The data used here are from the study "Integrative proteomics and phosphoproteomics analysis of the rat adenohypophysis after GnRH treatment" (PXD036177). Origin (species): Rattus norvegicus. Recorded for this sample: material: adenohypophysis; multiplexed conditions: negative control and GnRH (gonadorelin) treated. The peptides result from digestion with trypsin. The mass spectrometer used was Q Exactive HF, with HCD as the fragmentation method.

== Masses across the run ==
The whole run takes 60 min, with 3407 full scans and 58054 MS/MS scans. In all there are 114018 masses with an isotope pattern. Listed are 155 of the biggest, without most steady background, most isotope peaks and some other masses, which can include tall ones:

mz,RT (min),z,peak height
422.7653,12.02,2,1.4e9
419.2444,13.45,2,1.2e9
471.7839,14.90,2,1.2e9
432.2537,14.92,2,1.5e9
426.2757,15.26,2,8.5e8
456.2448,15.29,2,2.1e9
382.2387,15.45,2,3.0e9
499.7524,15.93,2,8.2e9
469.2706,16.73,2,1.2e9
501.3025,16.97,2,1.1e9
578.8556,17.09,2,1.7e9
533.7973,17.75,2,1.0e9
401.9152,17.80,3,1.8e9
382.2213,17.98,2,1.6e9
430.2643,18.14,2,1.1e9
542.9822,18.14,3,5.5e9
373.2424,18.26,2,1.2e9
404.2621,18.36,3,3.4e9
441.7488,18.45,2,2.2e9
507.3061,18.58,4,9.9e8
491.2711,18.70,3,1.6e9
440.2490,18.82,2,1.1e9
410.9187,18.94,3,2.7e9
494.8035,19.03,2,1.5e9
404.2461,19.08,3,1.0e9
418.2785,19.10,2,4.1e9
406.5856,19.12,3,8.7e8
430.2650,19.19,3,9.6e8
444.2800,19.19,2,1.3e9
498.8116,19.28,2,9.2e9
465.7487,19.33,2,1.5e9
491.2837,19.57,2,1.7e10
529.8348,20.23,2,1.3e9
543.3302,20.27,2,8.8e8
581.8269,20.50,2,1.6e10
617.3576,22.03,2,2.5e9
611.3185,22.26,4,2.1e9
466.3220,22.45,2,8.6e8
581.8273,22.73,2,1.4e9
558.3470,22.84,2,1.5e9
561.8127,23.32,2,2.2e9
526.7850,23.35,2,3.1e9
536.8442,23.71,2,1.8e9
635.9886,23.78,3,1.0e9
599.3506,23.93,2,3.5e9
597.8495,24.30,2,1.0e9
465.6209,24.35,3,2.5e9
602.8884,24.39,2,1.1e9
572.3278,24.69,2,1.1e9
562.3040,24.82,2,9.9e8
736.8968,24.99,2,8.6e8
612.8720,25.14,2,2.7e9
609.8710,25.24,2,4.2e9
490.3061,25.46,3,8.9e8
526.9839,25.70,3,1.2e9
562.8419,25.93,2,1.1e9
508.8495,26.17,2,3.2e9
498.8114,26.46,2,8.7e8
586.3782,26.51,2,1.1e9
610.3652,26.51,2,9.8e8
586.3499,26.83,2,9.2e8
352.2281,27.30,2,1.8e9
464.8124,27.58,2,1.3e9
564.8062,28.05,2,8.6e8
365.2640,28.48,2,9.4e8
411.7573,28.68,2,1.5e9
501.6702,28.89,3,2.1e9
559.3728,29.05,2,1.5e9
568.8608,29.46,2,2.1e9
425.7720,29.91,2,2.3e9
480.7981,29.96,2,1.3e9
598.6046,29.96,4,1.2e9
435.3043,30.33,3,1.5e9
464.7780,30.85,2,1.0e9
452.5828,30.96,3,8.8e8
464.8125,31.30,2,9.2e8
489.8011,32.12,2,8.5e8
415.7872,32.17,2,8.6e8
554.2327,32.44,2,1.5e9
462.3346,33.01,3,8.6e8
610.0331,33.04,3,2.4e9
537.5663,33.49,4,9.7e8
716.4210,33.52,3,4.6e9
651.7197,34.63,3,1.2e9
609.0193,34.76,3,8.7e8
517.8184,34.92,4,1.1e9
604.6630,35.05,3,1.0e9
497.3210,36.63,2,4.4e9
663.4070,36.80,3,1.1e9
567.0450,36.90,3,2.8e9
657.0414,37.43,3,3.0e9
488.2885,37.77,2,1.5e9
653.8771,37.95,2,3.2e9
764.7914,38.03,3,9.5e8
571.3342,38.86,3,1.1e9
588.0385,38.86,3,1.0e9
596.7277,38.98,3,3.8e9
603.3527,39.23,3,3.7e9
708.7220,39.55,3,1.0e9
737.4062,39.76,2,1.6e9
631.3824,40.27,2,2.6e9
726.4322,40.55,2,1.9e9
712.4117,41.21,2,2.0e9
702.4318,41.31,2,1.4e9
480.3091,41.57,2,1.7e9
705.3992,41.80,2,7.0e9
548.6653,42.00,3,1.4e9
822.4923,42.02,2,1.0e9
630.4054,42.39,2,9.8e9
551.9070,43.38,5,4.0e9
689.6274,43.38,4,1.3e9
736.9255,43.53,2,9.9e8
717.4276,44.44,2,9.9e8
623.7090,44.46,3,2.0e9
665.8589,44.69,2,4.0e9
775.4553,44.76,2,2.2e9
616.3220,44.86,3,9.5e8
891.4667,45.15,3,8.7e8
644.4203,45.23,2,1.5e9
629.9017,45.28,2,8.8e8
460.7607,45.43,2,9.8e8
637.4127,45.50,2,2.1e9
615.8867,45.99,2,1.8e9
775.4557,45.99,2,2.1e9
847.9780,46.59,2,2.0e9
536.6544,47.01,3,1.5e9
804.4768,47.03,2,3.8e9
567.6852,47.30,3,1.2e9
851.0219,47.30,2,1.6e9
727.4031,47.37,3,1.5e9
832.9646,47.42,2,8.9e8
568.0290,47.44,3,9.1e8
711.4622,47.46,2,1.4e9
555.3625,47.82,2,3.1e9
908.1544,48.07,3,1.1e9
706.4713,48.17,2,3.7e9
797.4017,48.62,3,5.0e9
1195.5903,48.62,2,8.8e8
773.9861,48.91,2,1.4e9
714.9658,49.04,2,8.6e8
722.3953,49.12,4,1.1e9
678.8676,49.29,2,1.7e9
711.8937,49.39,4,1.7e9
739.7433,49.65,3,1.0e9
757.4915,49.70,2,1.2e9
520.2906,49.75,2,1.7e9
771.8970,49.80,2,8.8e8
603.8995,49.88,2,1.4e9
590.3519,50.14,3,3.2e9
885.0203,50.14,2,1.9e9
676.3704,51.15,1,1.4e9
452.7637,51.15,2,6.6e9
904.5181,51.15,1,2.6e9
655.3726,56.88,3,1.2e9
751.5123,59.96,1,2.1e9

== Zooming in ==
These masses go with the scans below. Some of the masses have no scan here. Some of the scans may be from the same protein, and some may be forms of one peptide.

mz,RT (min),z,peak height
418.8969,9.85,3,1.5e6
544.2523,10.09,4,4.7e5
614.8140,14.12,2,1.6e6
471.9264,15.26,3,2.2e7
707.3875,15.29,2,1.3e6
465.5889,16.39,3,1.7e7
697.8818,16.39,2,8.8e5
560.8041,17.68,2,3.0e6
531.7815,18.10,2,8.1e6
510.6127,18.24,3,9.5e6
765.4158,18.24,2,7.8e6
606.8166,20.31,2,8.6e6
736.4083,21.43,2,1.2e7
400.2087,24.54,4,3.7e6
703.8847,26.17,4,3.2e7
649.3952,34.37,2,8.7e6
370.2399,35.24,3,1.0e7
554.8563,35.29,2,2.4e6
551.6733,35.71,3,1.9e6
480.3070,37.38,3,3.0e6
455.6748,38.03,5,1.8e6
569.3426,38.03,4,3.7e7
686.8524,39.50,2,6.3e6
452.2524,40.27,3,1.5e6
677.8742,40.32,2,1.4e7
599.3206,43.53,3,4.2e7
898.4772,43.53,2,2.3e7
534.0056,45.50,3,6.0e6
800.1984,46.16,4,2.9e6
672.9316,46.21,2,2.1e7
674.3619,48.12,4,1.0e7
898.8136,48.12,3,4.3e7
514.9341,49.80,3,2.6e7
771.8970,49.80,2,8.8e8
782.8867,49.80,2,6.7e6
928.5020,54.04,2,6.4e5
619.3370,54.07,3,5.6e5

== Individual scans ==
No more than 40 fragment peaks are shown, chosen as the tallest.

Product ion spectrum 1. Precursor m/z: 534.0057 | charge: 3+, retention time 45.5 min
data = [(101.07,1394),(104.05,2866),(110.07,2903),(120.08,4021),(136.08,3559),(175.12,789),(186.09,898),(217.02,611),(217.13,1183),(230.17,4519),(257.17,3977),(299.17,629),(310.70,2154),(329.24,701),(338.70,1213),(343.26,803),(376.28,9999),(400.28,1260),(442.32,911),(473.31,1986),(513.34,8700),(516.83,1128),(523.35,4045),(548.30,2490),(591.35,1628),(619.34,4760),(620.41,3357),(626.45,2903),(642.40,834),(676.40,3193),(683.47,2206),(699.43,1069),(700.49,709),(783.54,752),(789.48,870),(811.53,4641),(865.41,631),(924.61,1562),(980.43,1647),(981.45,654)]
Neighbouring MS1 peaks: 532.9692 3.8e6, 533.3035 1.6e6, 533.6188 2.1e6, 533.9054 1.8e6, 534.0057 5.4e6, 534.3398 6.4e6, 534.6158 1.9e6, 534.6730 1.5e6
Annotation: y1 +K[TMT6plex] 376.28, y2 2+ +H 257.17, y3 +Y 676.40, y3 2+ 338.70, y4 +L 789.48, b1 +[TMT6plex]-V 329.24, b2 +A 400.28, b4 +IL 626.45, b5 +G 683.47, b6 +Q 811.53, b7 +L 924.61, internal-GQ 186.09, internal-LGQ 299.17, imm Q 101.07, imm H 110.07, imm Y 136.08, whole tag 230.17
Best match: [TMT6plex]-VAILGQLYHK[TMT6plex]
Match probability: 99%
From: Coiled-coil domain containing 97 (Ccdc97, D4A4L2)

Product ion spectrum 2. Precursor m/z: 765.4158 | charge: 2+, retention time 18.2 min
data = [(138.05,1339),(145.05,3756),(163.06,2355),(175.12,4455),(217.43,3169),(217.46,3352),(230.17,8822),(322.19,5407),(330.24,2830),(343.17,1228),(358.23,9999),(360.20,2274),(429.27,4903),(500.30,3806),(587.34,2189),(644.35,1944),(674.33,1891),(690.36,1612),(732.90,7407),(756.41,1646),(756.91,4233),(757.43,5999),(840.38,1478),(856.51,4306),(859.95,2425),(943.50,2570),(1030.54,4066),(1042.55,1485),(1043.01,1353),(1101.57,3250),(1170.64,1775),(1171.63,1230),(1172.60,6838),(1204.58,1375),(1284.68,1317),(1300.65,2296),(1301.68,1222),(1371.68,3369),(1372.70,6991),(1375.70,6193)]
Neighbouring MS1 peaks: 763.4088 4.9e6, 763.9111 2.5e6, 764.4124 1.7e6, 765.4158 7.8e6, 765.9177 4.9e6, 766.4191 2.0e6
Annotation: y1 +R 175.12, y3 +NA 360.20, y6 +GQE 674.33, y9 +GLV 943.50, y10 +S 1030.54, y11 +A 1101.57, y12 +A 1172.60, b1 +[TMT6plex]-Q 358.23, b2 +A 429.27, b3 +A 500.30, b4 +S 587.34, b5 +G 644.35, b7 +LV 856.51, b10 +GQE 1170.64, b11 +N 1284.68, y3-NH3 343.17, a1 330.24, precursor-H2O 2+ 756.41, precursor-NH3 2+ 756.91, whole tag 230.17
Best match: [TMT6plex]-QAASGLVGQENAR
Match probability: 99%
From: RuvB-like 1 (Ruvbl1, P60123)

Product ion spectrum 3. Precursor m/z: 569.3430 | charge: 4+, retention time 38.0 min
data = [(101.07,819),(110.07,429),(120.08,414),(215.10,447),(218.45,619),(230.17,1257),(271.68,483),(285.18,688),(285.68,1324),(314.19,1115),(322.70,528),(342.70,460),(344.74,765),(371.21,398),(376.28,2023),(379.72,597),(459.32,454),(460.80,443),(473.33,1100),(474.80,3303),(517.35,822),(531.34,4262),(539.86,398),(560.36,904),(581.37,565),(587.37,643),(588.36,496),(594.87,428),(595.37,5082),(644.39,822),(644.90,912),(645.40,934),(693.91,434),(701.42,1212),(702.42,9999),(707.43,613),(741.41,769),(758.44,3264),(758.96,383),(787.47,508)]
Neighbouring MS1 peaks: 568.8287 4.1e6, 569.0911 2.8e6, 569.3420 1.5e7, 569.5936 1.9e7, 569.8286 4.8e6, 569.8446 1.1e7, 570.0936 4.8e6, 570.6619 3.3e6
Annotation: y1 +K[TMT6plex] 376.28, y2 +T[Dehydrated] 459.32, y3 +Q 587.37, y4 +G 644.39, y4 2+ 322.70, y5 +G 701.42, y6 +G 758.44, y6 2+ 379.72, b2 2+ +[TMT6plex]-TK[TMT6plex] 344.74, b4 2+ +PY 474.80, b5 2+ +I 531.34, b6 2+ +Q 595.37, b7 2+ +V 644.90, b8 2+ +D 702.42, b9 2+ +I 758.96, b10 2+ +G 787.47, y3-H2O 2+ 285.18, y3-NH3 2+ 285.68, y4-NH3 2+ 314.19, y5-NH3 2+ 342.70, y6-NH3 741.41, y6-NH3 2+ 371.21, b8-NH3 2+ 693.91, internal-VD 215.10, imm Q 101.07, whole tag 230.17, b7 2+ M+1 645.40
Best match: [TMT6plex]-TK[TMT6plex]PYIQVDIGGGQT[Dehydrated]K[TMT6plex]
Match probability: 90%
From: Endoplasmic reticulum chaperone BiP (Hspa5, P06761)

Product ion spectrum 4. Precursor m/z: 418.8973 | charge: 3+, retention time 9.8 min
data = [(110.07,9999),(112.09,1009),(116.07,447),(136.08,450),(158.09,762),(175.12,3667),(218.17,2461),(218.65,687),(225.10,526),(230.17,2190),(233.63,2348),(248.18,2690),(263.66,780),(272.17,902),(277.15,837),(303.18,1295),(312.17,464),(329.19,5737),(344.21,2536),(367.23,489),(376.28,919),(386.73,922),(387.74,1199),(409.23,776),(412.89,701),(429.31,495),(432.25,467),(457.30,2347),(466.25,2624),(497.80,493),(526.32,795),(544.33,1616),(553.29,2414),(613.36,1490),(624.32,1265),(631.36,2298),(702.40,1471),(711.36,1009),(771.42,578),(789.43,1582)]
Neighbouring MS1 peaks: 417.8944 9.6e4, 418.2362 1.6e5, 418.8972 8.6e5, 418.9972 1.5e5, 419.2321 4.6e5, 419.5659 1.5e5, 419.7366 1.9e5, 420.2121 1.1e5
Annotation: y1 +R 175.12, y2 +P 272.17, y3 +G 329.19, y4 +H 466.25, y4 2+ 233.63, y5 +S 553.29, y5 2+ 277.15, y6 +A 624.32, y7 +S 711.36, b1 +[TMT6plex]-N 344.21, b2 +L 457.30, b3 +S 544.33, b4 +S 631.36, b5 +A 702.40, b6 +S 789.43, y1-NH3 158.09, y3-NH3 312.17, b3-H2O 526.32, b4-H2O 613.36, b6-H2O 771.42, a2 429.31, precursor-H2O 3+ 412.89, internal-SH 225.10, imm H 110.07, imm R-NH3 112.09, whole tag 230.17
Best match: [TMT6plex]-NLSSASHGPR
Match probability: 99%
From: GRB2-associated-binding protein 2 (Gab2, Q9EQH1)

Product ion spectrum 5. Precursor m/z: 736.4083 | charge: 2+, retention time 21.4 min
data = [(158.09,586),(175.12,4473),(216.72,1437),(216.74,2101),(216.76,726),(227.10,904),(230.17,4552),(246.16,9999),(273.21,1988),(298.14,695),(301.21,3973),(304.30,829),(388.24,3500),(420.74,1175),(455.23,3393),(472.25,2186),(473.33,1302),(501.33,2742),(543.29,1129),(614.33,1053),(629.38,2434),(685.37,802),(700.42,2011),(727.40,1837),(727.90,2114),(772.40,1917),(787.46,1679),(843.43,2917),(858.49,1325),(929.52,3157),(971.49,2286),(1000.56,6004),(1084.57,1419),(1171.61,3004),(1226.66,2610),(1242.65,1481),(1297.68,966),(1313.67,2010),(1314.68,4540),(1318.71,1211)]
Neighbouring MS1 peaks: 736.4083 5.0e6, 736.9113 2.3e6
Annotation: y1 +R 175.12, y2 +A 246.16, y4 +PE 472.25, y5 +A 543.29, y6 +A 614.33, y7 +A 685.37, y8 +S 772.40, y9 +A 843.43, y10 +Q 971.49, y11 +L 1084.57, y12 +S 1171.61, b1 +[TMT6plex]-A 301.21, b2 +S 388.24, b3 +L 501.33, b4 +Q 629.38, b5 +A 700.42, b6 +S 787.46, b7 +A 858.49, b8 +A 929.52, b9 +A 1000.56, b11 +PE 1226.66, b12 +A 1297.68, y1-NH3 158.09, y4-NH3 455.23, a1 273.21, a3 473.33, precursor-H2O 2+ 727.40, precursor-NH3 2+ 727.90, internal-PE 227.10, internal-APE 298.14, whole tag 230.17
Best match: [TMT6plex]-ASLQASAAAPEAR
Match probability: 99%
From: AMP deaminase 2 (Ampd2, Q02356)

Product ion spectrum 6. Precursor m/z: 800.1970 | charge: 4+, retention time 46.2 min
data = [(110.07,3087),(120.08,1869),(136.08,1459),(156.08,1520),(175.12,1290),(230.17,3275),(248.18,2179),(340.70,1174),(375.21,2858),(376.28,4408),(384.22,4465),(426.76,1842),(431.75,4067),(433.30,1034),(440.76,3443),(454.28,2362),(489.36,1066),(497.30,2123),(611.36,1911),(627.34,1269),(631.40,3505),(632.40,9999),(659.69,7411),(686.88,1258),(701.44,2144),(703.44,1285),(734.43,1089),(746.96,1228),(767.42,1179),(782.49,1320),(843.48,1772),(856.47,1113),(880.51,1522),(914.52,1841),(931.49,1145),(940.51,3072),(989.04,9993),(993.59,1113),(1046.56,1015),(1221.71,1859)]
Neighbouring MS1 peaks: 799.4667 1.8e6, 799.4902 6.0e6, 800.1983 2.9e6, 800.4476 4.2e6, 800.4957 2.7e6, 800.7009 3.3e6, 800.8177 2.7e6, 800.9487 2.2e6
Annotation: y1 +R 175.12, y8 931.49, y14 2+ 856.47, y16 2+ +PA 940.51, y16 3+ 627.34, y17 2+ +P 989.04, y17 3+ 659.69, y18 2+ +D 1046.56, b4 2+ 340.70, b5 +S 767.42, b5 2+ 384.22, b6 +L 880.51, b6 2+ 440.76, b7 +L 993.59, b7 2+ 497.30, b9 +LD 1221.71, b9 2+ 611.36, b5-H2O 2+ 375.21, b6-H2O 2+ 431.75, imm H 110.07, whole tag 230.17
Best match: [TMT6plex]-IHAESLLLDPPAGPK[TMT6plex]PGDNLAEEISR
Match probability: 90%
From: Oxysterol-binding protein (Osbpl3, D3ZHZ3)

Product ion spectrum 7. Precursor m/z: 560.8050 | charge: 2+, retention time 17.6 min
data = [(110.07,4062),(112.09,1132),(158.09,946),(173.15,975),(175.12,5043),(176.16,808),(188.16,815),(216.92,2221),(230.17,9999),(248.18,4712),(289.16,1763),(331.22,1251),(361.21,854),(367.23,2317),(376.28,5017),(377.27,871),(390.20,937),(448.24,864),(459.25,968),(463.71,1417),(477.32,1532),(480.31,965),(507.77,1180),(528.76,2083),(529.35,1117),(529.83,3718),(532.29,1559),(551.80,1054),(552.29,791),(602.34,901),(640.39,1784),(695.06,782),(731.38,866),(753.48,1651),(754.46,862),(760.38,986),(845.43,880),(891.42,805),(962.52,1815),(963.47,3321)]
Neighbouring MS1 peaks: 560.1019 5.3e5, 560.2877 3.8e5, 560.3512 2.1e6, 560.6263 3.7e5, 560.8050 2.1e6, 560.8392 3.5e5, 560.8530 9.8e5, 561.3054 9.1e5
Annotation: y1 +R 175.12, y3 +NT 390.20, y6 +LQE 760.38, b1 +[TMT6plex]-M 361.21, b3 +LQ 602.34, b4 +E 731.38, b5 +N 845.43, y1-NH3 158.09, precursor-NH3 2+ 552.29
Best match: [TMT6plex]-MLQENTR
Match probability: 98%
From: Transcription initiation factor TFIID subunit (Taf1, A0A8I6A7M0)

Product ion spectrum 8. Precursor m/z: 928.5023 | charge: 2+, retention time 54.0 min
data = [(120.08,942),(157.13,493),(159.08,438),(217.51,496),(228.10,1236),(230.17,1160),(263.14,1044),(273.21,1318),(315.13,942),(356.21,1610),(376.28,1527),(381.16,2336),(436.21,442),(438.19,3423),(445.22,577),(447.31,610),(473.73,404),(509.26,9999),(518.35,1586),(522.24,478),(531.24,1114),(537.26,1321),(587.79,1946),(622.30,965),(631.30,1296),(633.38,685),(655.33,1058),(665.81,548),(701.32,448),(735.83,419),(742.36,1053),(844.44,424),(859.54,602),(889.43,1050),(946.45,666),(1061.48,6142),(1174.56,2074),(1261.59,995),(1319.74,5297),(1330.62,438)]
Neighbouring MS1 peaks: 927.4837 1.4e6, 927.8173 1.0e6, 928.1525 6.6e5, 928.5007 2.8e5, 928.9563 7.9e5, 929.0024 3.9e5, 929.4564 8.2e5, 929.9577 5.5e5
Annotation: y1 +K[TMT6plex] 376.28, y2 +A 447.31, y3 +A 518.35, y4 +D 633.38, y6 +LL 859.54, y10 1319.74, b1 +[TMT6plex]-C[Trioxidation] 381.16, b2 +G 438.19, b3 +V 537.26, a3 509.26, imm F 120.08, whole tag 230.17
Best match: [TMT6plex]-C[Trioxidation]GVPFTDLLDAAK[TMT6plex]
Match probability: 90%
From: AMP deaminase 2 (Ampd2, Q02356)

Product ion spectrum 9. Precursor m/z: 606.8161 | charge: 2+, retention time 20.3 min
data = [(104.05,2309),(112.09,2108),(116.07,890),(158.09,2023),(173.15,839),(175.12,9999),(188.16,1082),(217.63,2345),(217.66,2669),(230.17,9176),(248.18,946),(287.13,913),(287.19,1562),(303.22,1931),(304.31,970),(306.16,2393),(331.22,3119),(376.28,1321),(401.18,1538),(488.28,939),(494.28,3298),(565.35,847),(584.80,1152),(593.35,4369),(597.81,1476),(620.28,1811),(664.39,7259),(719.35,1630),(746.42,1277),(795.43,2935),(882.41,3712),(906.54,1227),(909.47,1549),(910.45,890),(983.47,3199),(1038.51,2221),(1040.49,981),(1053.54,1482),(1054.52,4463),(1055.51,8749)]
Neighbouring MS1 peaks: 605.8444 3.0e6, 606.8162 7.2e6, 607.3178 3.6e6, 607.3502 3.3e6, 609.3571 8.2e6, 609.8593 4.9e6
Annotation: y1 +R 175.12, y5 620.28, y6 +V 719.35, y7 +Y 882.41, b1 +[TMT6plex]-T 331.22, b2 +Y 494.28, b3 +V 593.35, b4 +A 664.39, b5 +M 795.43, b6 +N 909.47, b7 +E 1038.51, y1-NH3 158.09, y2-NH3 287.13, y3-NH3 401.18, a1 303.22, a3 565.35, precursor-H2O 2+ 597.81, imm M 104.05, imm R-NH3 112.09, whole tag 230.17
Best match: [TMT6plex]-TYVAMNER
Match probability: 99%
From: UPF0449 protein C19orf25 homolog (Q6AY72)

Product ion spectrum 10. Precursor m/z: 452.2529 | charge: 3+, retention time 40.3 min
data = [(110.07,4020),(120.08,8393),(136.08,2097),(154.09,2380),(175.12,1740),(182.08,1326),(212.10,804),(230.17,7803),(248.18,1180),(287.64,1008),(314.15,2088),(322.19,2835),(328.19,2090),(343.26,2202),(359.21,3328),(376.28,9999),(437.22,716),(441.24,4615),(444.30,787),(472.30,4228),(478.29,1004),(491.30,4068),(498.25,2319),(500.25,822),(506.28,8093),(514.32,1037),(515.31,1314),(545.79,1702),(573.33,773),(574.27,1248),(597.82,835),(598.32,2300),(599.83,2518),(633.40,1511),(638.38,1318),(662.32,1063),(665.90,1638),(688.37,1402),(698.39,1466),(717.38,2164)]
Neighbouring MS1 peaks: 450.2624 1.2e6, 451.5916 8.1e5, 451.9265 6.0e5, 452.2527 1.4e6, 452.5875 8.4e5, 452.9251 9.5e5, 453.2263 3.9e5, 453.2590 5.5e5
Annotation: y1 +K[TMT6plex] 376.28, y2 +D 491.30, y3 +F 638.38, b1 +[TMT6plex]-E 359.21, b2 +F 506.28, b4 +PN 717.38, a2 478.29, imm F 120.08, whole tag 230.17
Best match: [TMT6plex]-EFPNFDK[TMT6plex]
Match probability: 98%
From: SWI/SNF-related matrix-associated actin-dependent regulator of chromatin subfamily A containing DEAD/H box 1 (Smarcad1, D3Z9Z9)

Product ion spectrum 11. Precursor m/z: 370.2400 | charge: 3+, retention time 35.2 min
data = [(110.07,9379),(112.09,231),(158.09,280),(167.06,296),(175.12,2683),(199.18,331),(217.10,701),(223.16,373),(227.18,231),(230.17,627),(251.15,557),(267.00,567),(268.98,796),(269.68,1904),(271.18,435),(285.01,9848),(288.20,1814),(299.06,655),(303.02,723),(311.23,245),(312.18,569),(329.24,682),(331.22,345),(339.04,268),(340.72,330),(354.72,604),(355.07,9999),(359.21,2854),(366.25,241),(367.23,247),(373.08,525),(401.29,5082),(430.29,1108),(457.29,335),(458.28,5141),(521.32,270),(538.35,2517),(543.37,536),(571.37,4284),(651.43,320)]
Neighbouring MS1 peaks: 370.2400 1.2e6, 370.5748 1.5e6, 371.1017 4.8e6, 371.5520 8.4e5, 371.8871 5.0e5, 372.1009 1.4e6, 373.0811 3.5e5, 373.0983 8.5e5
Annotation: y1 +R 175.12, y2 +L 288.20, y3 +L 401.29, y4 +H 538.35, y4 2+ 269.68, y5 +L 651.43, b1 +[TMT6plex]-E 359.21, b2 +V 458.28, b3 +L 571.37, b4 2+ +H 354.72, y1-NH3 158.09, y2-NH3 271.18, y4-NH3 521.32, a1 331.22, a2 430.29, a3 543.37, internal-LL-CO 199.18, internal-LH-CO 223.16, internal-LL 227.18, internal-LH 251.15, imm H 110.07, imm R-NH3 112.09, whole tag 230.17
Best match: [TMT6plex]-EVLHLLR
Match probability: 99%
From: Intraflagellar transport protein 56 (Ift56, Q5U2N8) (or a close relative)

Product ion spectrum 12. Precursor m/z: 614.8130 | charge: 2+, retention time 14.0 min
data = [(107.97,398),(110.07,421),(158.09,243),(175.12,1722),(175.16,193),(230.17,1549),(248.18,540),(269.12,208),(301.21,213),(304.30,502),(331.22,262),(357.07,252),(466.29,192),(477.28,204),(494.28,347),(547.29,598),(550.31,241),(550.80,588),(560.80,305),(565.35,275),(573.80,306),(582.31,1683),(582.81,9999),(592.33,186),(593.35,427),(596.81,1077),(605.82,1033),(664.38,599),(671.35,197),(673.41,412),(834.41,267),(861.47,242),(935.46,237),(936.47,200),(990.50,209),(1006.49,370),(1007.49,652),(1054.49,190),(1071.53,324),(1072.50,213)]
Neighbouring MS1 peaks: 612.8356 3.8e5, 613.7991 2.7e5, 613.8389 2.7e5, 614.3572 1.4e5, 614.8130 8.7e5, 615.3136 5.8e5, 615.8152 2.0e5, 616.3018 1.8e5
Relative to scan 9, this peptide measures about 15.99 Da heavier. Shared peaks include scan 9's b1, b2, b3, b4 and y1. Shifted by that mass: that scan's b7 to 1054.49.
Annotation: y1 +R 175.12, b1 +[TMT6plex]-T 331.22, b2 +Y 494.28, b3 +V 593.35, b4 +A 664.38, b7 +M[Oxidation]NE 1054.49, y1-NH3 158.09, y6-CH4SO 671.35, y7-CH4SO 834.41, b6-CH4SO 861.47, a2 466.29, a3 565.35, precursor-CH4SO 2+ 582.81, precursor-H2O 2+ 605.82, whole tag 230.17
Best match: [TMT6plex]-TYVAM[Oxidation]NER
Match probability: 98%
From: UPF0449 protein C19orf25 homolog (Q6AY72)

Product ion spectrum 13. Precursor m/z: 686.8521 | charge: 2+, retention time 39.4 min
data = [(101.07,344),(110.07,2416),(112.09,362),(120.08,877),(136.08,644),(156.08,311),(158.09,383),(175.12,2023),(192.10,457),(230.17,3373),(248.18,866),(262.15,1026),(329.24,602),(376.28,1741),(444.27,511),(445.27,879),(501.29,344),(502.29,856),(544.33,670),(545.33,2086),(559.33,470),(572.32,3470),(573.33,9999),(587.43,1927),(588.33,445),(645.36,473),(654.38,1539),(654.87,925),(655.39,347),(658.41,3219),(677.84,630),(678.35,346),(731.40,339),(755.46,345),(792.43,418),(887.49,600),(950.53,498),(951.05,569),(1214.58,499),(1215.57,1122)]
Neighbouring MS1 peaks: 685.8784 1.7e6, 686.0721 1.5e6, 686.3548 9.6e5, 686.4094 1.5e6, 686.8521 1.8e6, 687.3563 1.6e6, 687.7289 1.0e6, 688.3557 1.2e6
Annotation: y1 +R 175.12, b4 588.33, b5 +G 645.36, b6 +F 792.43, y1-NH3 158.09, precursor-H2O 2+ 677.84, precursor-NH3 2+ 678.35, imm R-NH3 112.09, imm F 120.08, whole tag 230.17
Best match: [TMT6plex]-GMGLGFTSSMR
Match probability: 90%
From: Arginine/serine-rich coiled-coil protein 2 (Rsrc2, Q5PQR4)

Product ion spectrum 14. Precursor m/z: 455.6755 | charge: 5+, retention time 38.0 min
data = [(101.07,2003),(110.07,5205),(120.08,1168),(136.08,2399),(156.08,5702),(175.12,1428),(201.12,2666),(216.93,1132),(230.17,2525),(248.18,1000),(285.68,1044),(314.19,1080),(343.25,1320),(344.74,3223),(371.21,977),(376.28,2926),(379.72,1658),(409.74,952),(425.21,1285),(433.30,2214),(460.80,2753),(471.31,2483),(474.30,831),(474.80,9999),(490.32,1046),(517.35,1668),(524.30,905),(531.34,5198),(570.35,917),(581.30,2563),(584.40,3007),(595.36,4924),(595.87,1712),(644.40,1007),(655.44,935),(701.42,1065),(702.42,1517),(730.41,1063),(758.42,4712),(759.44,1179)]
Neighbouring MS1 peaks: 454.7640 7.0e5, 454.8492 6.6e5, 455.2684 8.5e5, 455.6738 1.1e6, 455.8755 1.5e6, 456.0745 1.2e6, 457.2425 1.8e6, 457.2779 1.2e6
Same neutral mass as scan 3, at another charge and at about the same time. Shared peaks include that scan's b2 2+, b4 2+, b5 2+, b8 2+, y1, y4, y5 and y6 2+.
Annotation: y1 +K[TMT6plex] 376.28, y4 +GQT[Dehydrated] 644.40, y5 +G 701.42, y6 2+ +G 379.72, b2 2+ +[TMT6plex]-TK[TMT6plex] 344.74, b4 2+ +PY 474.80, b5 2+ +I 531.34, b8 2+ +QVD 702.42, y3-NH3 570.35, y3-NH3 2+ 285.68, y4-NH3 2+ 314.19, y6-NH3 2+ 371.21, imm Q 101.07, imm Y 136.08, whole tag 230.17
Best match: [TMT6plex]-TK[TMT6plex]PYIQVDIGGGQT[Dehydrated]K[TMT6plex]
Match probability: 90%
From: Endoplasmic reticulum chaperone BiP (Hspa5, P06761)

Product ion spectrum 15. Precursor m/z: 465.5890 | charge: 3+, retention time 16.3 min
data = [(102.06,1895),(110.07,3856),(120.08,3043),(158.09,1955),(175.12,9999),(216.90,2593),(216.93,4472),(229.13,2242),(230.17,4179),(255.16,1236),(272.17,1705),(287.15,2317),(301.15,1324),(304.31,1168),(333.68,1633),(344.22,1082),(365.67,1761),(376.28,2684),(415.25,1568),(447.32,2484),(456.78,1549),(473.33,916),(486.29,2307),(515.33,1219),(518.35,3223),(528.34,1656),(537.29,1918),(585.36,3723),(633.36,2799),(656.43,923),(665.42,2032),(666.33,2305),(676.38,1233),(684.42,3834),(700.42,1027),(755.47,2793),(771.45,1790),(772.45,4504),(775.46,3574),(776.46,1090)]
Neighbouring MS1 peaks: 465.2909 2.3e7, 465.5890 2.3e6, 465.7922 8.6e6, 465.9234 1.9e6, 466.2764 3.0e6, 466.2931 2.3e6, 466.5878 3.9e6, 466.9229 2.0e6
Annotation: y1 +K[TMT6plex] 376.28, y2 +A 447.32, y3 +A 518.35, y4 +F 665.42, b3 2+ +[TMT6plex]-SM[Oxidation]H 301.15, b4 2+ +E 365.67, y5-H2O 776.46, imm E 102.06, imm H 110.07, imm F 120.08, whole tag 230.17
Best match: [TMT6plex]-SM[Oxidation]HEFAAK[TMT6plex]
Match probability: 99%
From: Phospholipid hydroperoxide glutathione peroxidase (Gpx4, P36970)
Likely interfering peptide: [TMT6plex]-AAGGFVEQHPR (3+), giving y1 175.12, y2 272.17, b4 486.29, y4 537.29, b5 633.36, y5 666.33

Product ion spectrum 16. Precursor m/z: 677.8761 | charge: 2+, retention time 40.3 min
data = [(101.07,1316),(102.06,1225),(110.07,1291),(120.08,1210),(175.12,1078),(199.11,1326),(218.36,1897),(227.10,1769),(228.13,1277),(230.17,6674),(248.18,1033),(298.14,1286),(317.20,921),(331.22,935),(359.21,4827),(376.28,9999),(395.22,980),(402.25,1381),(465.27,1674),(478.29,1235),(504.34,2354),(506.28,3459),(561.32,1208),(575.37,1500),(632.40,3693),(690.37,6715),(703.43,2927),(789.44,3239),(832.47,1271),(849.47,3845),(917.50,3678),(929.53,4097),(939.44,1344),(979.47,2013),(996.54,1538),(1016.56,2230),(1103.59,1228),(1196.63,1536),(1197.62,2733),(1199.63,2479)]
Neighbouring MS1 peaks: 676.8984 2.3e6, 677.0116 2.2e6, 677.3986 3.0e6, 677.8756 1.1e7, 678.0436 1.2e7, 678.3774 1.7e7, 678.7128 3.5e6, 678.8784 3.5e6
The same neutral mass as scan 10, in a different charge state and at about the same time. The peaks in common include that scan's b1, b2 and y1.
Annotation: y1 +K[TMT6plex] 376.28, y5 849.47, y6 +F 996.54, b1 +[TMT6plex]-E 359.21, b2 +F 506.28, b6 979.47, a1 331.22, a2 478.29, imm E 102.06, imm F 120.08, whole tag 230.17
Best match: [TMT6plex]-EFPNFDK[TMT6plex]
Match probability: 90%
From: SWI/SNF-related matrix-associated actin-dependent regulator of chromatin subfamily A containing DEAD/H box 1 (Smarcad1, D3Z9Z9)

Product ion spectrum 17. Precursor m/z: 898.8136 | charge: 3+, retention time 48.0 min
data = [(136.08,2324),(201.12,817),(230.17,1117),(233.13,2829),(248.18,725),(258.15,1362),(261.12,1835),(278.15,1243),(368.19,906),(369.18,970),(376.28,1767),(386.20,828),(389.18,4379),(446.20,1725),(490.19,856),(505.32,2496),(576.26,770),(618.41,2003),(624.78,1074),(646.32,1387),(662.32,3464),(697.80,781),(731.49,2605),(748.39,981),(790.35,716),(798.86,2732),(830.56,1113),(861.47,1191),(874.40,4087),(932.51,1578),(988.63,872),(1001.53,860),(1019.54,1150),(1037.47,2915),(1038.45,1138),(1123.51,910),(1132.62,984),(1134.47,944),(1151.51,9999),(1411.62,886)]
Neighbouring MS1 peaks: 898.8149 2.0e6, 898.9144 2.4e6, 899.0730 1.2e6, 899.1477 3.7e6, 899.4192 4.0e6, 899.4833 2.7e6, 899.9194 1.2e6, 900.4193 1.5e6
Annotation: y1 +K[TMT6plex] 376.28, y2 +E 505.32, y3 +I 618.41, y4 +L 731.49, y5 +V 830.56, y7 +SA 988.63, b5 748.39, b6 +L 861.47, b7 +A 932.51, b8 +S 1019.54, b9 +I 1132.62, b8-H2O 1001.53, internal-SAV 258.15, whole tag 230.17
Best match: [TMT6plex]-QGEFGLASIC[Carbamidomethyl]N[Deamidated]GGGGASAVLIEK[TMT6plex]
Match probability: 90%
From: Acetyl-CoA acetyltransferase, mitochondrial (Acat1, P17764)

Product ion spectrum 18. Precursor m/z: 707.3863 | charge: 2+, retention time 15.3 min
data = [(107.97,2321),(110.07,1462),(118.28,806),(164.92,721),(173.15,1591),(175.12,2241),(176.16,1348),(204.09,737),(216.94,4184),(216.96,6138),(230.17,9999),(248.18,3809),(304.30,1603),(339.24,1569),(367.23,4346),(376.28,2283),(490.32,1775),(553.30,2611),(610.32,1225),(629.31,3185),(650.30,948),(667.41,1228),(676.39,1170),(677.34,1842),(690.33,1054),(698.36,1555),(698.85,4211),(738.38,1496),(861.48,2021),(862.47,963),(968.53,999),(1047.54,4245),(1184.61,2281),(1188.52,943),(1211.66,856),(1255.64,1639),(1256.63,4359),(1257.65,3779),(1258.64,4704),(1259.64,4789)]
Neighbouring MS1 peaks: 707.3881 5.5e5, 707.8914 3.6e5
Annotation: y1 +K[TMT6plex] 376.28, y2 +N 490.32, y3 +W 676.39, y5 +GQ 861.48, y7 +GE 1047.54, b1 +[TMT6plex]-H 367.23, b3 +GE 553.30, b4 +G 610.32, b5 +Q 738.38, a1 339.24, imm H 110.07, whole tag 230.17
Best match: [TMT6plex]-HGEGQWNK[TMT6plex]
Match probability: 99%
From: Phosphoglycerate mutase (Bpgm, Q7TP58)

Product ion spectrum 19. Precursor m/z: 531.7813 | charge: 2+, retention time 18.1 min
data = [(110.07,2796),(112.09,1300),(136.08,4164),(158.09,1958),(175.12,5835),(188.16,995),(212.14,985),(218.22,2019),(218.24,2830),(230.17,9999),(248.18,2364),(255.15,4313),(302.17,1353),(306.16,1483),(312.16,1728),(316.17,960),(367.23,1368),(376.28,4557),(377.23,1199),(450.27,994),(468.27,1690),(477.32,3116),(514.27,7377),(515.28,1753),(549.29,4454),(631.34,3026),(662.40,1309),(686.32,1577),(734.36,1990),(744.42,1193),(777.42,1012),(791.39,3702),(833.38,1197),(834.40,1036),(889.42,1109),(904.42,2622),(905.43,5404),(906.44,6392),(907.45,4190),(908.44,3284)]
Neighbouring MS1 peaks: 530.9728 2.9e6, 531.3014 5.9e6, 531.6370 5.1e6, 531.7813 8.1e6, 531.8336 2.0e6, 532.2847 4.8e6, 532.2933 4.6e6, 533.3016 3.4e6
Annotation: y1 +R 175.12, y6 514.27, y8 +GD 686.32, b1 +[TMT6plex]-F 377.23, b3 +GD 549.29, b6 +AGG 734.36, b7 +G 791.39, y1-NH3 158.09, y2-NH3 255.15, y3-NH3 312.16, imm R-NH3 112.09, whole tag 230.17
Best match: [TMT6plex]-FGDAGGGPR
Match probability: 99%
From: SWI/SNF-related matrix-associated actin-dependent regulator of chromatin subfamily A containing DEAD/H box 1 (Smarcad1, D3Z9Z9)

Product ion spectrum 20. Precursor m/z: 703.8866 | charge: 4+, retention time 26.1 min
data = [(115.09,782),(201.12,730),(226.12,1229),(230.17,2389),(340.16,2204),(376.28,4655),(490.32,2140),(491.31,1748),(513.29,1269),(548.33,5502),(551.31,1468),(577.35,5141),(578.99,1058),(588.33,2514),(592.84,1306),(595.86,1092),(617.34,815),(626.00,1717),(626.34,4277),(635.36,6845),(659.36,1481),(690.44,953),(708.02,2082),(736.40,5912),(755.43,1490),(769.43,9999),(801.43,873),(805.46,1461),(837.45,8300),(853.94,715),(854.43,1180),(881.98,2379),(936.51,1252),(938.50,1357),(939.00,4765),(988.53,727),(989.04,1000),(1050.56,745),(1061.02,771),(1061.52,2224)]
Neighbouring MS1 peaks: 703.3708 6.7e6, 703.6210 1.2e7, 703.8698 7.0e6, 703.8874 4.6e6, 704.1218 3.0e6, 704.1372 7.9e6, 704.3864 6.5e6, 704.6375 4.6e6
Annotation: y1 +K[TMT6plex] 376.28, y2 +D 491.31, y3 +G 548.33, y4 +S 635.36, y5 +T 736.40, y6 +T 837.45, y7 +V 936.51, y8 +N 1050.56, b8 2+ 592.84, b12 2+ 769.43, b12 3+ 513.29, b14 2+ +PQ 881.98, b14 3+ 588.33, b15 2+ +N 939.00, b15 3+ 626.34, b16 2+ +V 988.53, b16 3+ 659.36, y4-H2O 617.34, internal-VT 201.12, internal-QP 226.12, internal-PQN 340.16, whole tag 230.17
Best match: [TMT6plex]-TLQFTAHRPAGQPQNVTTSGDK[TMT6plex]
Match probability: 90%
From: ADP-ribosylation factor GTPase-activating protein 1 (Arfgap1, Q62848)

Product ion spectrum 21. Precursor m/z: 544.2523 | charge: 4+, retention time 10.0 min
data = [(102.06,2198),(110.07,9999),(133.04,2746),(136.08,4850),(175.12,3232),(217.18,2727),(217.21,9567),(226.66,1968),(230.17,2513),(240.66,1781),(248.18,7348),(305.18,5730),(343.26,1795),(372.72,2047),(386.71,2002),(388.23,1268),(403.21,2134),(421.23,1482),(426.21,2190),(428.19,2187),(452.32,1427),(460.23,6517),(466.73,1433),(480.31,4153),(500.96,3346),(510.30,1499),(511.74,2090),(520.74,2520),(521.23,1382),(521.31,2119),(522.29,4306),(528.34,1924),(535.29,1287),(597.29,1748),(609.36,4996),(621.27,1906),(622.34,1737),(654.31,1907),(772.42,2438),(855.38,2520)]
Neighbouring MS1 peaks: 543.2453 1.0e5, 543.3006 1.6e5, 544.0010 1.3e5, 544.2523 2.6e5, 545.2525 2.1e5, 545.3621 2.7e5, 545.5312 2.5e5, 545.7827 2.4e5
Annotation: y1 +R 175.12, y5 403.21, y6 +G 460.23, y7 +H 597.29, y8 +G 654.31, y11 +GGS 855.38, y11 2+ 428.19, y14 2+ +GGA 520.74, y17 2+ +GGS 621.27, b1 +[TMT6plex]-L 343.26, b2 +H 480.31, b2 2+ 240.66, b3 +E 609.36, b3 2+ 305.18, b4 +Y 772.42, b4 2+ 386.71, b5 2+ +C[Carbamidomethyl] 466.73, a2 452.32, imm E 102.06, imm H 110.07, imm C(cam) 133.04, imm Y 136.08, whole tag 230.17
Best match: [TMT6plex]-LHEYC[Carbamidomethyl]GGSGGAGGSGHGGGGGR at M+1
Match probability: 99%
From: Multiple epidermal growth factor-like domains protein 8 (Megf8, Q9QYP0)

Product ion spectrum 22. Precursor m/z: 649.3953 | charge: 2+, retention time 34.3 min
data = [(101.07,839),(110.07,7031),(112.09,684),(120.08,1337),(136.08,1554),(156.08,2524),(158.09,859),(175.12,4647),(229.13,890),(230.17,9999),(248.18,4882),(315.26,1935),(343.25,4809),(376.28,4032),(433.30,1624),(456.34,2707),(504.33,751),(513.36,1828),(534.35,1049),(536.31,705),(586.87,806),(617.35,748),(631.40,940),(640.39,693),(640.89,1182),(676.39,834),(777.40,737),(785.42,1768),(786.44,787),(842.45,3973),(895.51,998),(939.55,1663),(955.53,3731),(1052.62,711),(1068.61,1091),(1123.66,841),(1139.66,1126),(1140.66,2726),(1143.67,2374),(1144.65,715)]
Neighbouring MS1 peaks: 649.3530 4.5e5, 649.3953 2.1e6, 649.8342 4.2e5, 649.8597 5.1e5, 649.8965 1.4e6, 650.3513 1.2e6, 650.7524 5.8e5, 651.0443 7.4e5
Annotation: y1 +R 175.12, y8 785.42, y9 +G 842.45, y10 +L 955.53, b1 +[TMT6plex]-L 343.25, b2 +L 456.34, b3 +G 513.36, b8 939.55, b9 +I 1052.62, b10 +A 1123.66, y1-NH3 158.09, y2-NH3 229.13, a1 315.26, precursor-H2O 2+ 640.39, imm R-NH3 112.09, whole tag 230.17
Best match: [TMT6plex]-LLGPANSGIAR
Match probability: 99%
From: Nucleoside diphosphate kinase homolog 7 (Nme7, Q9QXL7)

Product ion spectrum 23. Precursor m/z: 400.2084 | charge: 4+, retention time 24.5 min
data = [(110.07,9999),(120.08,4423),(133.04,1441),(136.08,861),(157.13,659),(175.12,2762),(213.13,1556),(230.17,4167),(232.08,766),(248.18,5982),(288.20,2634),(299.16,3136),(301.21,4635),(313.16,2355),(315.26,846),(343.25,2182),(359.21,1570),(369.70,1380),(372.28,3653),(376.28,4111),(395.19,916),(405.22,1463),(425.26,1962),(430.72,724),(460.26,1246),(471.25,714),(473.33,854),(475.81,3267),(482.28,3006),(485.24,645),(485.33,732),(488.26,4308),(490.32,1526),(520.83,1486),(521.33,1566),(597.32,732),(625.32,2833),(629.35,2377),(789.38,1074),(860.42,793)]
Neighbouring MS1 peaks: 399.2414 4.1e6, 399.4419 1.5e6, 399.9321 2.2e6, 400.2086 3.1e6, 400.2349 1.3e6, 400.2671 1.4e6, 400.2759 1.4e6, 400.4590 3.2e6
Annotation: y1 +R 175.12, y2 +L 288.20, y3 +H 425.26, y3 2+ 213.13, y4 +G 482.28, y5 +F 629.35, y6 +C[Carbamidomethyl] 789.38, y6 2+ 395.19, y7 +A 860.42, y7 2+ 430.72, b1 +[TMT6plex]-E 359.21, b2 +E 488.26, b3 +H 625.32, b3 2+ 313.16, b4 2+ +L 369.70, b5 2+ +A 405.22, b6 2+ +C[Carbamidomethyl] 485.24, a2 460.26, a3 597.32, internal-AC[Carbamidomethyl] 232.08, imm H 110.07, imm F 120.08, imm C(cam) 133.04, whole tag 230.17
Best match: [TMT6plex]-EEHLAC[Carbamidomethyl]FGHLR
Match probability: 99%
From: Coiled-coil domain containing 97 (Ccdc97, D4A4L2)

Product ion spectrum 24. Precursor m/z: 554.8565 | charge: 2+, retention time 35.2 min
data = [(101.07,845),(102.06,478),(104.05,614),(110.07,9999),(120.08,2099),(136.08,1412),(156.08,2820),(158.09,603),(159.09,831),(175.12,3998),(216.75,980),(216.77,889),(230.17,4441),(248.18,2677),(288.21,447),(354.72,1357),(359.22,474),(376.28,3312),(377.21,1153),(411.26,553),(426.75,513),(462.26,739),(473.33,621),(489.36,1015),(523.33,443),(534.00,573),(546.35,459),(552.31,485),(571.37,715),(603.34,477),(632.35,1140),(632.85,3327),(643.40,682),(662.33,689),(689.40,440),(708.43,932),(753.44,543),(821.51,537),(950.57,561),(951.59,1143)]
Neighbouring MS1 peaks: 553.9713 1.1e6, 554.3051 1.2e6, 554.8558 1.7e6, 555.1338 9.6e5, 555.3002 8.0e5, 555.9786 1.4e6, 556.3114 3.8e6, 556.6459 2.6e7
The same neutral mass as scan 11, at another charge and at about the same time. Recurring here: that scan's b1, b3, b4 2+, y1 and y2.
Annotation: y1 +R 175.12, y2 +L 288.21, b1 +[TMT6plex]-E 359.22, b3 +VL 571.37, b4 +H 708.43, b4 2+ 354.72, b5 +L 821.51, b5 2+ 411.26, y1-NH3 158.09, precursor-NH3 2+ 546.35, imm E 102.06, imm H 110.07, whole tag 230.17
Best match: [TMT6plex]-EVLHLLR
Match probability: 95%
From: Intraflagellar transport protein 56 (Ift56, Q5U2N8) (or a close relative)

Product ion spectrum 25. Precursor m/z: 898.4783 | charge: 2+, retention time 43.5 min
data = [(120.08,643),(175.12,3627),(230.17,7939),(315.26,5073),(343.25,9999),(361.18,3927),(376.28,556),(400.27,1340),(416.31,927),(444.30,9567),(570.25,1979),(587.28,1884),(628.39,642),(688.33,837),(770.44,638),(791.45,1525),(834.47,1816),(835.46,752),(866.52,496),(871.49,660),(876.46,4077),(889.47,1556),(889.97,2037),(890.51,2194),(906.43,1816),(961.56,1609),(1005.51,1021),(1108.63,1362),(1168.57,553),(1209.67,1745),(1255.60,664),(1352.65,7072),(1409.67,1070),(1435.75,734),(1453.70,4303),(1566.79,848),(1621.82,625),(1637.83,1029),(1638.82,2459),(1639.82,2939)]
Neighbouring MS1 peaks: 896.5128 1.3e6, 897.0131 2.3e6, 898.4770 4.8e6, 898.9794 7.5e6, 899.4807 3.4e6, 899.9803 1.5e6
Annotation: y1 +R 175.12, y3 +GE 361.18, y5 +PE 587.28, y6 +T 688.33, y8 +AF 906.43, y9 +V 1005.51, y10 +Y 1168.57, y11 +S 1255.60, y12 +P 1352.65, y13 +T 1453.70, b1 +[TMT6plex]-I 343.25, b2 +T 444.30, b4 +PS 628.39, b5 +Y 791.45, b7 +VA 961.56, b8 +F 1108.63, b9 +T 1209.67, b13 1621.82, y5-NH3 570.25, a1 315.26, a2 416.31, precursor-H2O 2+ 889.47, imm F 120.08, whole tag 230.17, precursor-H2O 2+ M+1 889.97
Best match: [TMT6plex]-ITPSYVAFTPEGER
Match probability: 99%
From: Endoplasmic reticulum chaperone BiP (Hspa5, P06761)

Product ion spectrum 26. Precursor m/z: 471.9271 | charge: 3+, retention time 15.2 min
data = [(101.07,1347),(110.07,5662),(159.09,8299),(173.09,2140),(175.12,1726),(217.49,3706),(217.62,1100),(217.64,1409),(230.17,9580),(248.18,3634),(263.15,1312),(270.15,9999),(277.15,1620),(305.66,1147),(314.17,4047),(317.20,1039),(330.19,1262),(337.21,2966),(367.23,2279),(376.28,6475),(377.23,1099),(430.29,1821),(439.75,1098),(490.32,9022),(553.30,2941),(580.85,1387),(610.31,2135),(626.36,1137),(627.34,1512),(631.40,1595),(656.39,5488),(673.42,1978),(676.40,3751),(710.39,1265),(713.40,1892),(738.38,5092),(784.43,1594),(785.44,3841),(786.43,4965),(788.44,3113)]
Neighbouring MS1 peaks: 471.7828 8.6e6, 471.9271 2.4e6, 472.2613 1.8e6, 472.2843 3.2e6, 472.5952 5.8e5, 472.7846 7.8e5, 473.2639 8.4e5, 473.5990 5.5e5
The same neutral mass as scan 18, at another charge and at about the same time. Recurring here: that scan's b1, b3, b4, b5, y1, y2 and y3.
Annotation: y1 +K[TMT6plex] 376.28, y2 +N 490.32, y3 +W 676.40, b1 +[TMT6plex]-H 367.23, b3 +GE 553.30, b3 2+ 277.15, b4 +G 610.31, b4 2+ 305.66, b5 +Q 738.38, y3-NH3 2+ 330.19, imm Q 101.07, imm H 110.07, imm W 159.09, whole tag 230.17
Best match: [TMT6plex]-HGEGQWNK[TMT6plex]
Match probability: 99%
From: Phosphoglycerate mutase (Bpgm, Q7TP58)

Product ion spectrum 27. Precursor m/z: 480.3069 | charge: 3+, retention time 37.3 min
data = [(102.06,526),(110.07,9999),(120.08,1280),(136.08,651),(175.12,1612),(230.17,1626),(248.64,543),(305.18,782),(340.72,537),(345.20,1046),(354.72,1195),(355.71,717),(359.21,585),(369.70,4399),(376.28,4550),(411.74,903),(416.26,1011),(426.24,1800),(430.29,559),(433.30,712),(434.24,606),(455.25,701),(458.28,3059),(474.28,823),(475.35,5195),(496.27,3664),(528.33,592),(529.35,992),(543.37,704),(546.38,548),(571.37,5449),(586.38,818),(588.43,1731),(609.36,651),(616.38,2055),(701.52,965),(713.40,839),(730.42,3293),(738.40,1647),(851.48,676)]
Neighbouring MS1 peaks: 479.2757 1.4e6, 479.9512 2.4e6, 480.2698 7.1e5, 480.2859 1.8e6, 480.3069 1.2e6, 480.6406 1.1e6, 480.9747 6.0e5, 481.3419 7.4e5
Annotation: y1 +K[TMT6plex] 376.28, y2 +V 475.35, y3 +I 588.43, y4 +L 701.52, b1 +[TMT6plex]-E 359.21, b2 +H 496.27, b2 2+ 248.64, b3 +L 609.36, b3 2+ 305.18, b4 +E 738.40, b4 2+ 369.70, b5 +L 851.48, b5 2+ 426.24, imm E 102.06, imm H 110.07, whole tag 230.17
Best match: [TMT6plex]-EHLELIVK[TMT6plex]
Match probability: 99%
From: Transcription initiation factor TFIID subunit (Taf1, A0A8I6A7M0)

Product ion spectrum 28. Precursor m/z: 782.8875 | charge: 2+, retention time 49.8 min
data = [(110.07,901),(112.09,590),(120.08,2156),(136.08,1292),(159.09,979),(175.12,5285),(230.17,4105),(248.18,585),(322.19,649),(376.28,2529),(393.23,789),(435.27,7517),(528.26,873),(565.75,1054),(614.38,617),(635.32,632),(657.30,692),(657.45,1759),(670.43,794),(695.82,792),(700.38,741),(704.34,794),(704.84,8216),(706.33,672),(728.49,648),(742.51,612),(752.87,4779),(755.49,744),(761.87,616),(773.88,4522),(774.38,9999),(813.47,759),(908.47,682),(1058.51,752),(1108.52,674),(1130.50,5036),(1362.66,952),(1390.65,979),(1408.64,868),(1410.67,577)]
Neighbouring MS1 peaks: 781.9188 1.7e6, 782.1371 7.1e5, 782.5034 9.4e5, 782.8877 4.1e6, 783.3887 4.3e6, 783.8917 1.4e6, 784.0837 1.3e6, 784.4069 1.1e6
Annotation: no ion series assigned
Best match: no reliable match

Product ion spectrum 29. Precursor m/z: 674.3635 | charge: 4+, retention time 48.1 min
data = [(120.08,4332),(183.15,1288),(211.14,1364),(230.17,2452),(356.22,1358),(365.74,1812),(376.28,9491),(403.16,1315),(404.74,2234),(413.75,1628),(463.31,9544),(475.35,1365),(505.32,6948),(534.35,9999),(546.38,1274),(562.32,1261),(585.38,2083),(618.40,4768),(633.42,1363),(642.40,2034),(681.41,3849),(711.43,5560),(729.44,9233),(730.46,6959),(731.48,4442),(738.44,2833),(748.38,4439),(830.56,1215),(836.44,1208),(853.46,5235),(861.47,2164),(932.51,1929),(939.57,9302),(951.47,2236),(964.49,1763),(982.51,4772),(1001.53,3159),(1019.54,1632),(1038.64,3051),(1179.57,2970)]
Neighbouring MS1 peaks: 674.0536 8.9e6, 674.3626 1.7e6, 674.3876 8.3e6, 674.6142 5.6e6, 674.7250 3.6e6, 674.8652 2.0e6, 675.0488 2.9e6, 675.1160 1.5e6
Same neutral mass as scan 17, in a different charge state and at about the same time. Recurring here: scan 17's b6, b7, b8, y1, y2, y3, y4 and y5.
Annotation: y1 +K[TMT6plex] 376.28, y2 +E 505.32, y3 +I 618.40, y4 +L 731.48, y5 +V 830.56, b5 748.38, b6 +L 861.47, b7 +A 932.51, b8 +S 1019.54, b8-H2O 1001.53, internal-LIE 356.22, imm F 120.08, whole tag 230.17
Best match: [TMT6plex]-QGEFGLASIC[Carbamidomethyl]N[Deamidated]GGGGASAVLIEK[TMT6plex]
Match probability: 75%
Other candidates: [TMT6plex]-QGEFGLASIC[Carbamidomethyl]NGGGGASAVLIEK[TMT6plex] at M+1 (15%)
From: Acetyl-CoA acetyltransferase, mitochondrial (Acat1, P17764)

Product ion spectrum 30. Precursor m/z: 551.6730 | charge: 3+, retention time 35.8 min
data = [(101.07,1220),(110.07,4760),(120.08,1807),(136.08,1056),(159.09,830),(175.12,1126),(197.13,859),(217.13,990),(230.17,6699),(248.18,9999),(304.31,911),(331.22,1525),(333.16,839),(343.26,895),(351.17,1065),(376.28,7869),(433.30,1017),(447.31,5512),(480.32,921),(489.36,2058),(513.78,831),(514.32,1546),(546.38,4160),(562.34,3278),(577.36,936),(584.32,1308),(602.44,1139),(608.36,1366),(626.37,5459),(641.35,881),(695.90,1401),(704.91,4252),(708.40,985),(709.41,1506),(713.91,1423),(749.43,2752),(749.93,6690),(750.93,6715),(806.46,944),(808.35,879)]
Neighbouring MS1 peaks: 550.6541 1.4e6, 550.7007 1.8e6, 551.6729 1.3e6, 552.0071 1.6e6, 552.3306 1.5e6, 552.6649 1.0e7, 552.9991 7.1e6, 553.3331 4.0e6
Annotation: y1 +K[TMT6plex] 376.28, y2 +A 447.31, y3 +V 546.38, y8 2+ 514.32, b1 +[TMT6plex]-T 331.22, b4 +PPT 626.37, b4-H2O 608.36, whole tag 230.17
Best match: [TMT6plex]-TPPTPPSSIVAK[TMT6plex]
Match probability: 90%
From: PHD finger protein 12 (Phf12, A6HGZ8)

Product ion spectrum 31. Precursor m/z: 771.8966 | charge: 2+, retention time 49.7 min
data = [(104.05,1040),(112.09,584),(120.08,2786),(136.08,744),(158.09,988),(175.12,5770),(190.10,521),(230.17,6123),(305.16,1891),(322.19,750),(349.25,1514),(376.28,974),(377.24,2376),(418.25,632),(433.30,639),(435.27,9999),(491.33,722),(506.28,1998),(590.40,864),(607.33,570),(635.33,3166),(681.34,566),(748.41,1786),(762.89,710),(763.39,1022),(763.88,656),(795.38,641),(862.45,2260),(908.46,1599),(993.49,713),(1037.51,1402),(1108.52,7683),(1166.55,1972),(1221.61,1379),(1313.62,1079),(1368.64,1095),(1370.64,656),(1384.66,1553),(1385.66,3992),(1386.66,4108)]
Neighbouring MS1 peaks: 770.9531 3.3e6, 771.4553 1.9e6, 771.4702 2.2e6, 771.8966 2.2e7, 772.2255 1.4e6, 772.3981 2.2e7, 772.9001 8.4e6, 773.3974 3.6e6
Annotation: y1 +R 175.12, y2 +F 322.19, y3 +L 435.27, y5 +MD 681.34, y6 +N 795.38, y7 +L 908.46, y8 +E 1037.51, y9 +E 1166.55, b1 +[TMT6plex]-F 377.24, b2 +E 506.28, b3 +E 635.33, b4 +L 748.41, b5 +N 862.45, b6 +M 993.49, b7 +D 1108.52, b8 +L 1221.61, y1-NH3 158.09, y2-NH3 305.16, y3-NH3 418.25, a1 349.25, a3 607.33, precursor-H2O 2+ 762.89, precursor-NH3 2+ 763.39, imm M 104.05, imm R-NH3 112.09, imm F 120.08, whole tag 230.17
Best match: [TMT6plex]-FEELNMDLFR
Match probability: 99%
From: Endoplasmic reticulum chaperone BiP (Hspa5, P06761)

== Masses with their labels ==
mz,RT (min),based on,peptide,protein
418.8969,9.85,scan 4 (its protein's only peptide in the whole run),[TMT6plex]-NLSSASHGPR,Gab2 (rests on one peptide)
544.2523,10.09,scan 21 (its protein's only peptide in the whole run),[TMT6plex]-LHEYC[Carbamidomethyl]GGSGGAGGSGHGGGGGR at M+1,Megf8 (rests on one peptide)
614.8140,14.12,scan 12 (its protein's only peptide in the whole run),[TMT6plex]-TYVAM[Oxidation]NER,UPF0449 protein C19orf25 homolog (Q6AY72) (rests on one peptide)
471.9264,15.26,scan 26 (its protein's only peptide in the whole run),[TMT6plex]-HGEGQWNK[TMT6plex],Bpgm (rests on one peptide)
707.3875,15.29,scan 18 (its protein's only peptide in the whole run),[TMT6plex]-HGEGQWNK[TMT6plex],Bpgm (rests on one peptide)
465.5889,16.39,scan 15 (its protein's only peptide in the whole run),[TMT6plex]-SM[Oxidation]HEFAAK[TMT6plex],Gpx4 (rests on one peptide)
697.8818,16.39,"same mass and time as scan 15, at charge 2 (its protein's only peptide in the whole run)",[TMT6plex]-SM[Oxidation]HEFAAK[TMT6plex],Gpx4 (rests on one peptide)
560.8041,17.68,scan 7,[TMT6plex]-MLQENTR,Taf1
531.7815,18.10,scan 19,[TMT6plex]-FGDAGGGPR,Smarcad1
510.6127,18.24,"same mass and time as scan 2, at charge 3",[TMT6plex]-QAASGLVGQENAR,Ruvbl1
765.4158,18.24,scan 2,[TMT6plex]-QAASGLVGQENAR,Ruvbl1
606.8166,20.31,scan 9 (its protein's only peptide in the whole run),[TMT6plex]-TYVAMNER,UPF0449 protein C19orf25 homolog (Q6AY72) (rests on one peptide)
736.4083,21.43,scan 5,[TMT6plex]-ASLQASAAAPEAR,Ampd2
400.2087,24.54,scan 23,[TMT6plex]-EEHLAC[Carbamidomethyl]FGHLR,Ccdc97
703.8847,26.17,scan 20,[TMT6plex]-TLQFTAHRPAGQPQNVTTSGDK[TMT6plex],Arfgap1
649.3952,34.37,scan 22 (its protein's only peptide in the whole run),[TMT6plex]-LLGPANSGIAR,Nme7 (rests on one peptide)
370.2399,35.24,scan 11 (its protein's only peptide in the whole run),[TMT6plex]-EVLHLLR,Ift56 (or a close relative) (rests on one peptide)
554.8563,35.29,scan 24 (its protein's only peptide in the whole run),[TMT6plex]-EVLHLLR,Ift56 (or a close relative) (rests on one peptide)
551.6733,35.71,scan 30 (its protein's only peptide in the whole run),[TMT6plex]-TPPTPPSSIVAK[TMT6plex],Phf12 (rests on one peptide)
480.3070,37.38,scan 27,[TMT6plex]-EHLELIVK[TMT6plex],Taf1
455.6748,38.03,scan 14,[TMT6plex]-TK[TMT6plex]PYIQVDIGGGQT[Dehydrated]K[TMT6plex],Hspa5
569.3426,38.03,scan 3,[TMT6plex]-TK[TMT6plex]PYIQVDIGGGQT[Dehydrated]K[TMT6plex],Hspa5
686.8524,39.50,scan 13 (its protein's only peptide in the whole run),[TMT6plex]-GMGLGFTSSMR,Rsrc2 (rests on one peptide)
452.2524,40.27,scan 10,[TMT6plex]-EFPNFDK[TMT6plex],Smarcad1
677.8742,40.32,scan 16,[TMT6plex]-EFPNFDK[TMT6plex],Smarcad1
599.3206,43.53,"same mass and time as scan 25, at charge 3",[TMT6plex]-ITPSYVAFTPEGER,Hspa5
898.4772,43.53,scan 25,[TMT6plex]-ITPSYVAFTPEGER,Hspa5
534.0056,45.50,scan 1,[TMT6plex]-VAILGQLYHK[TMT6plex],Ccdc97
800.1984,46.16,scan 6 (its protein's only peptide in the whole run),[TMT6plex]-IHAESLLLDPPAGPK[TMT6plex]PGDNLAEEISR,Osbpl3 (rests on one peptide)
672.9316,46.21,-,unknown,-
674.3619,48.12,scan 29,[TMT6plex]-QGEFGLASIC[Carbamidomethyl]N[Deamidated]GGGGASAVLIEK[TMT6plex] (uncertain),Acat1
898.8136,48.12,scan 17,[TMT6plex]-QGEFGLASIC[Carbamidomethyl]N[Deamidated]GGGGASAVLIEK[TMT6plex],Acat1
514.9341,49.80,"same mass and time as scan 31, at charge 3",[TMT6plex]-FEELNMDLFR,Hspa5
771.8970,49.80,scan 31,[TMT6plex]-FEELNMDLFR,Hspa5
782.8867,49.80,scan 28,unknown,-
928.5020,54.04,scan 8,[TMT6plex]-C[Trioxidation]GVPFTDLLDAAK[TMT6plex],Ampd2
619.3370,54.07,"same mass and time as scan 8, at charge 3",[TMT6plex]-C[Trioxidation]GVPFTDLLDAAK[TMT6plex],Ampd2

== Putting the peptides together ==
- Scans 1 and 23: 2 peptides of Coiled-coil domain containing 97 (Ccdc97, D4A4L2). These scans cover residues 93-102 and 117-127 of its 340 residues.
- Scans 3, 14, 25 and 31: 3 peptides of Endoplasmic reticulum chaperone BiP (Hspa5, P06761). These scans cover residues 61-74, 124-138 and 327-336 of its 654 residues.
- Scans 5 and 8: 2 peptides of AMP deaminase 2 (Ampd2, Q02356). These scans cover residues 20-32 and 176-188 of its 824 residues.
- Scans 7 and 27: 2 peptides of Transcription initiation factor TFIID subunit (Taf1, A0A8I6A7M0). These scans cover residues 1468-1475 and 1787-1793 of its 1893 residues.
- Scans 10, 16 and 19: 2 peptides of SWI/SNF-related matrix-associated actin-dependent regulator of chromatin subfamily A containing DEAD/H box 1 (Smarcad1, D3Z9Z9). These scans cover residues 197-205 and 261-267 of its 1024 residues.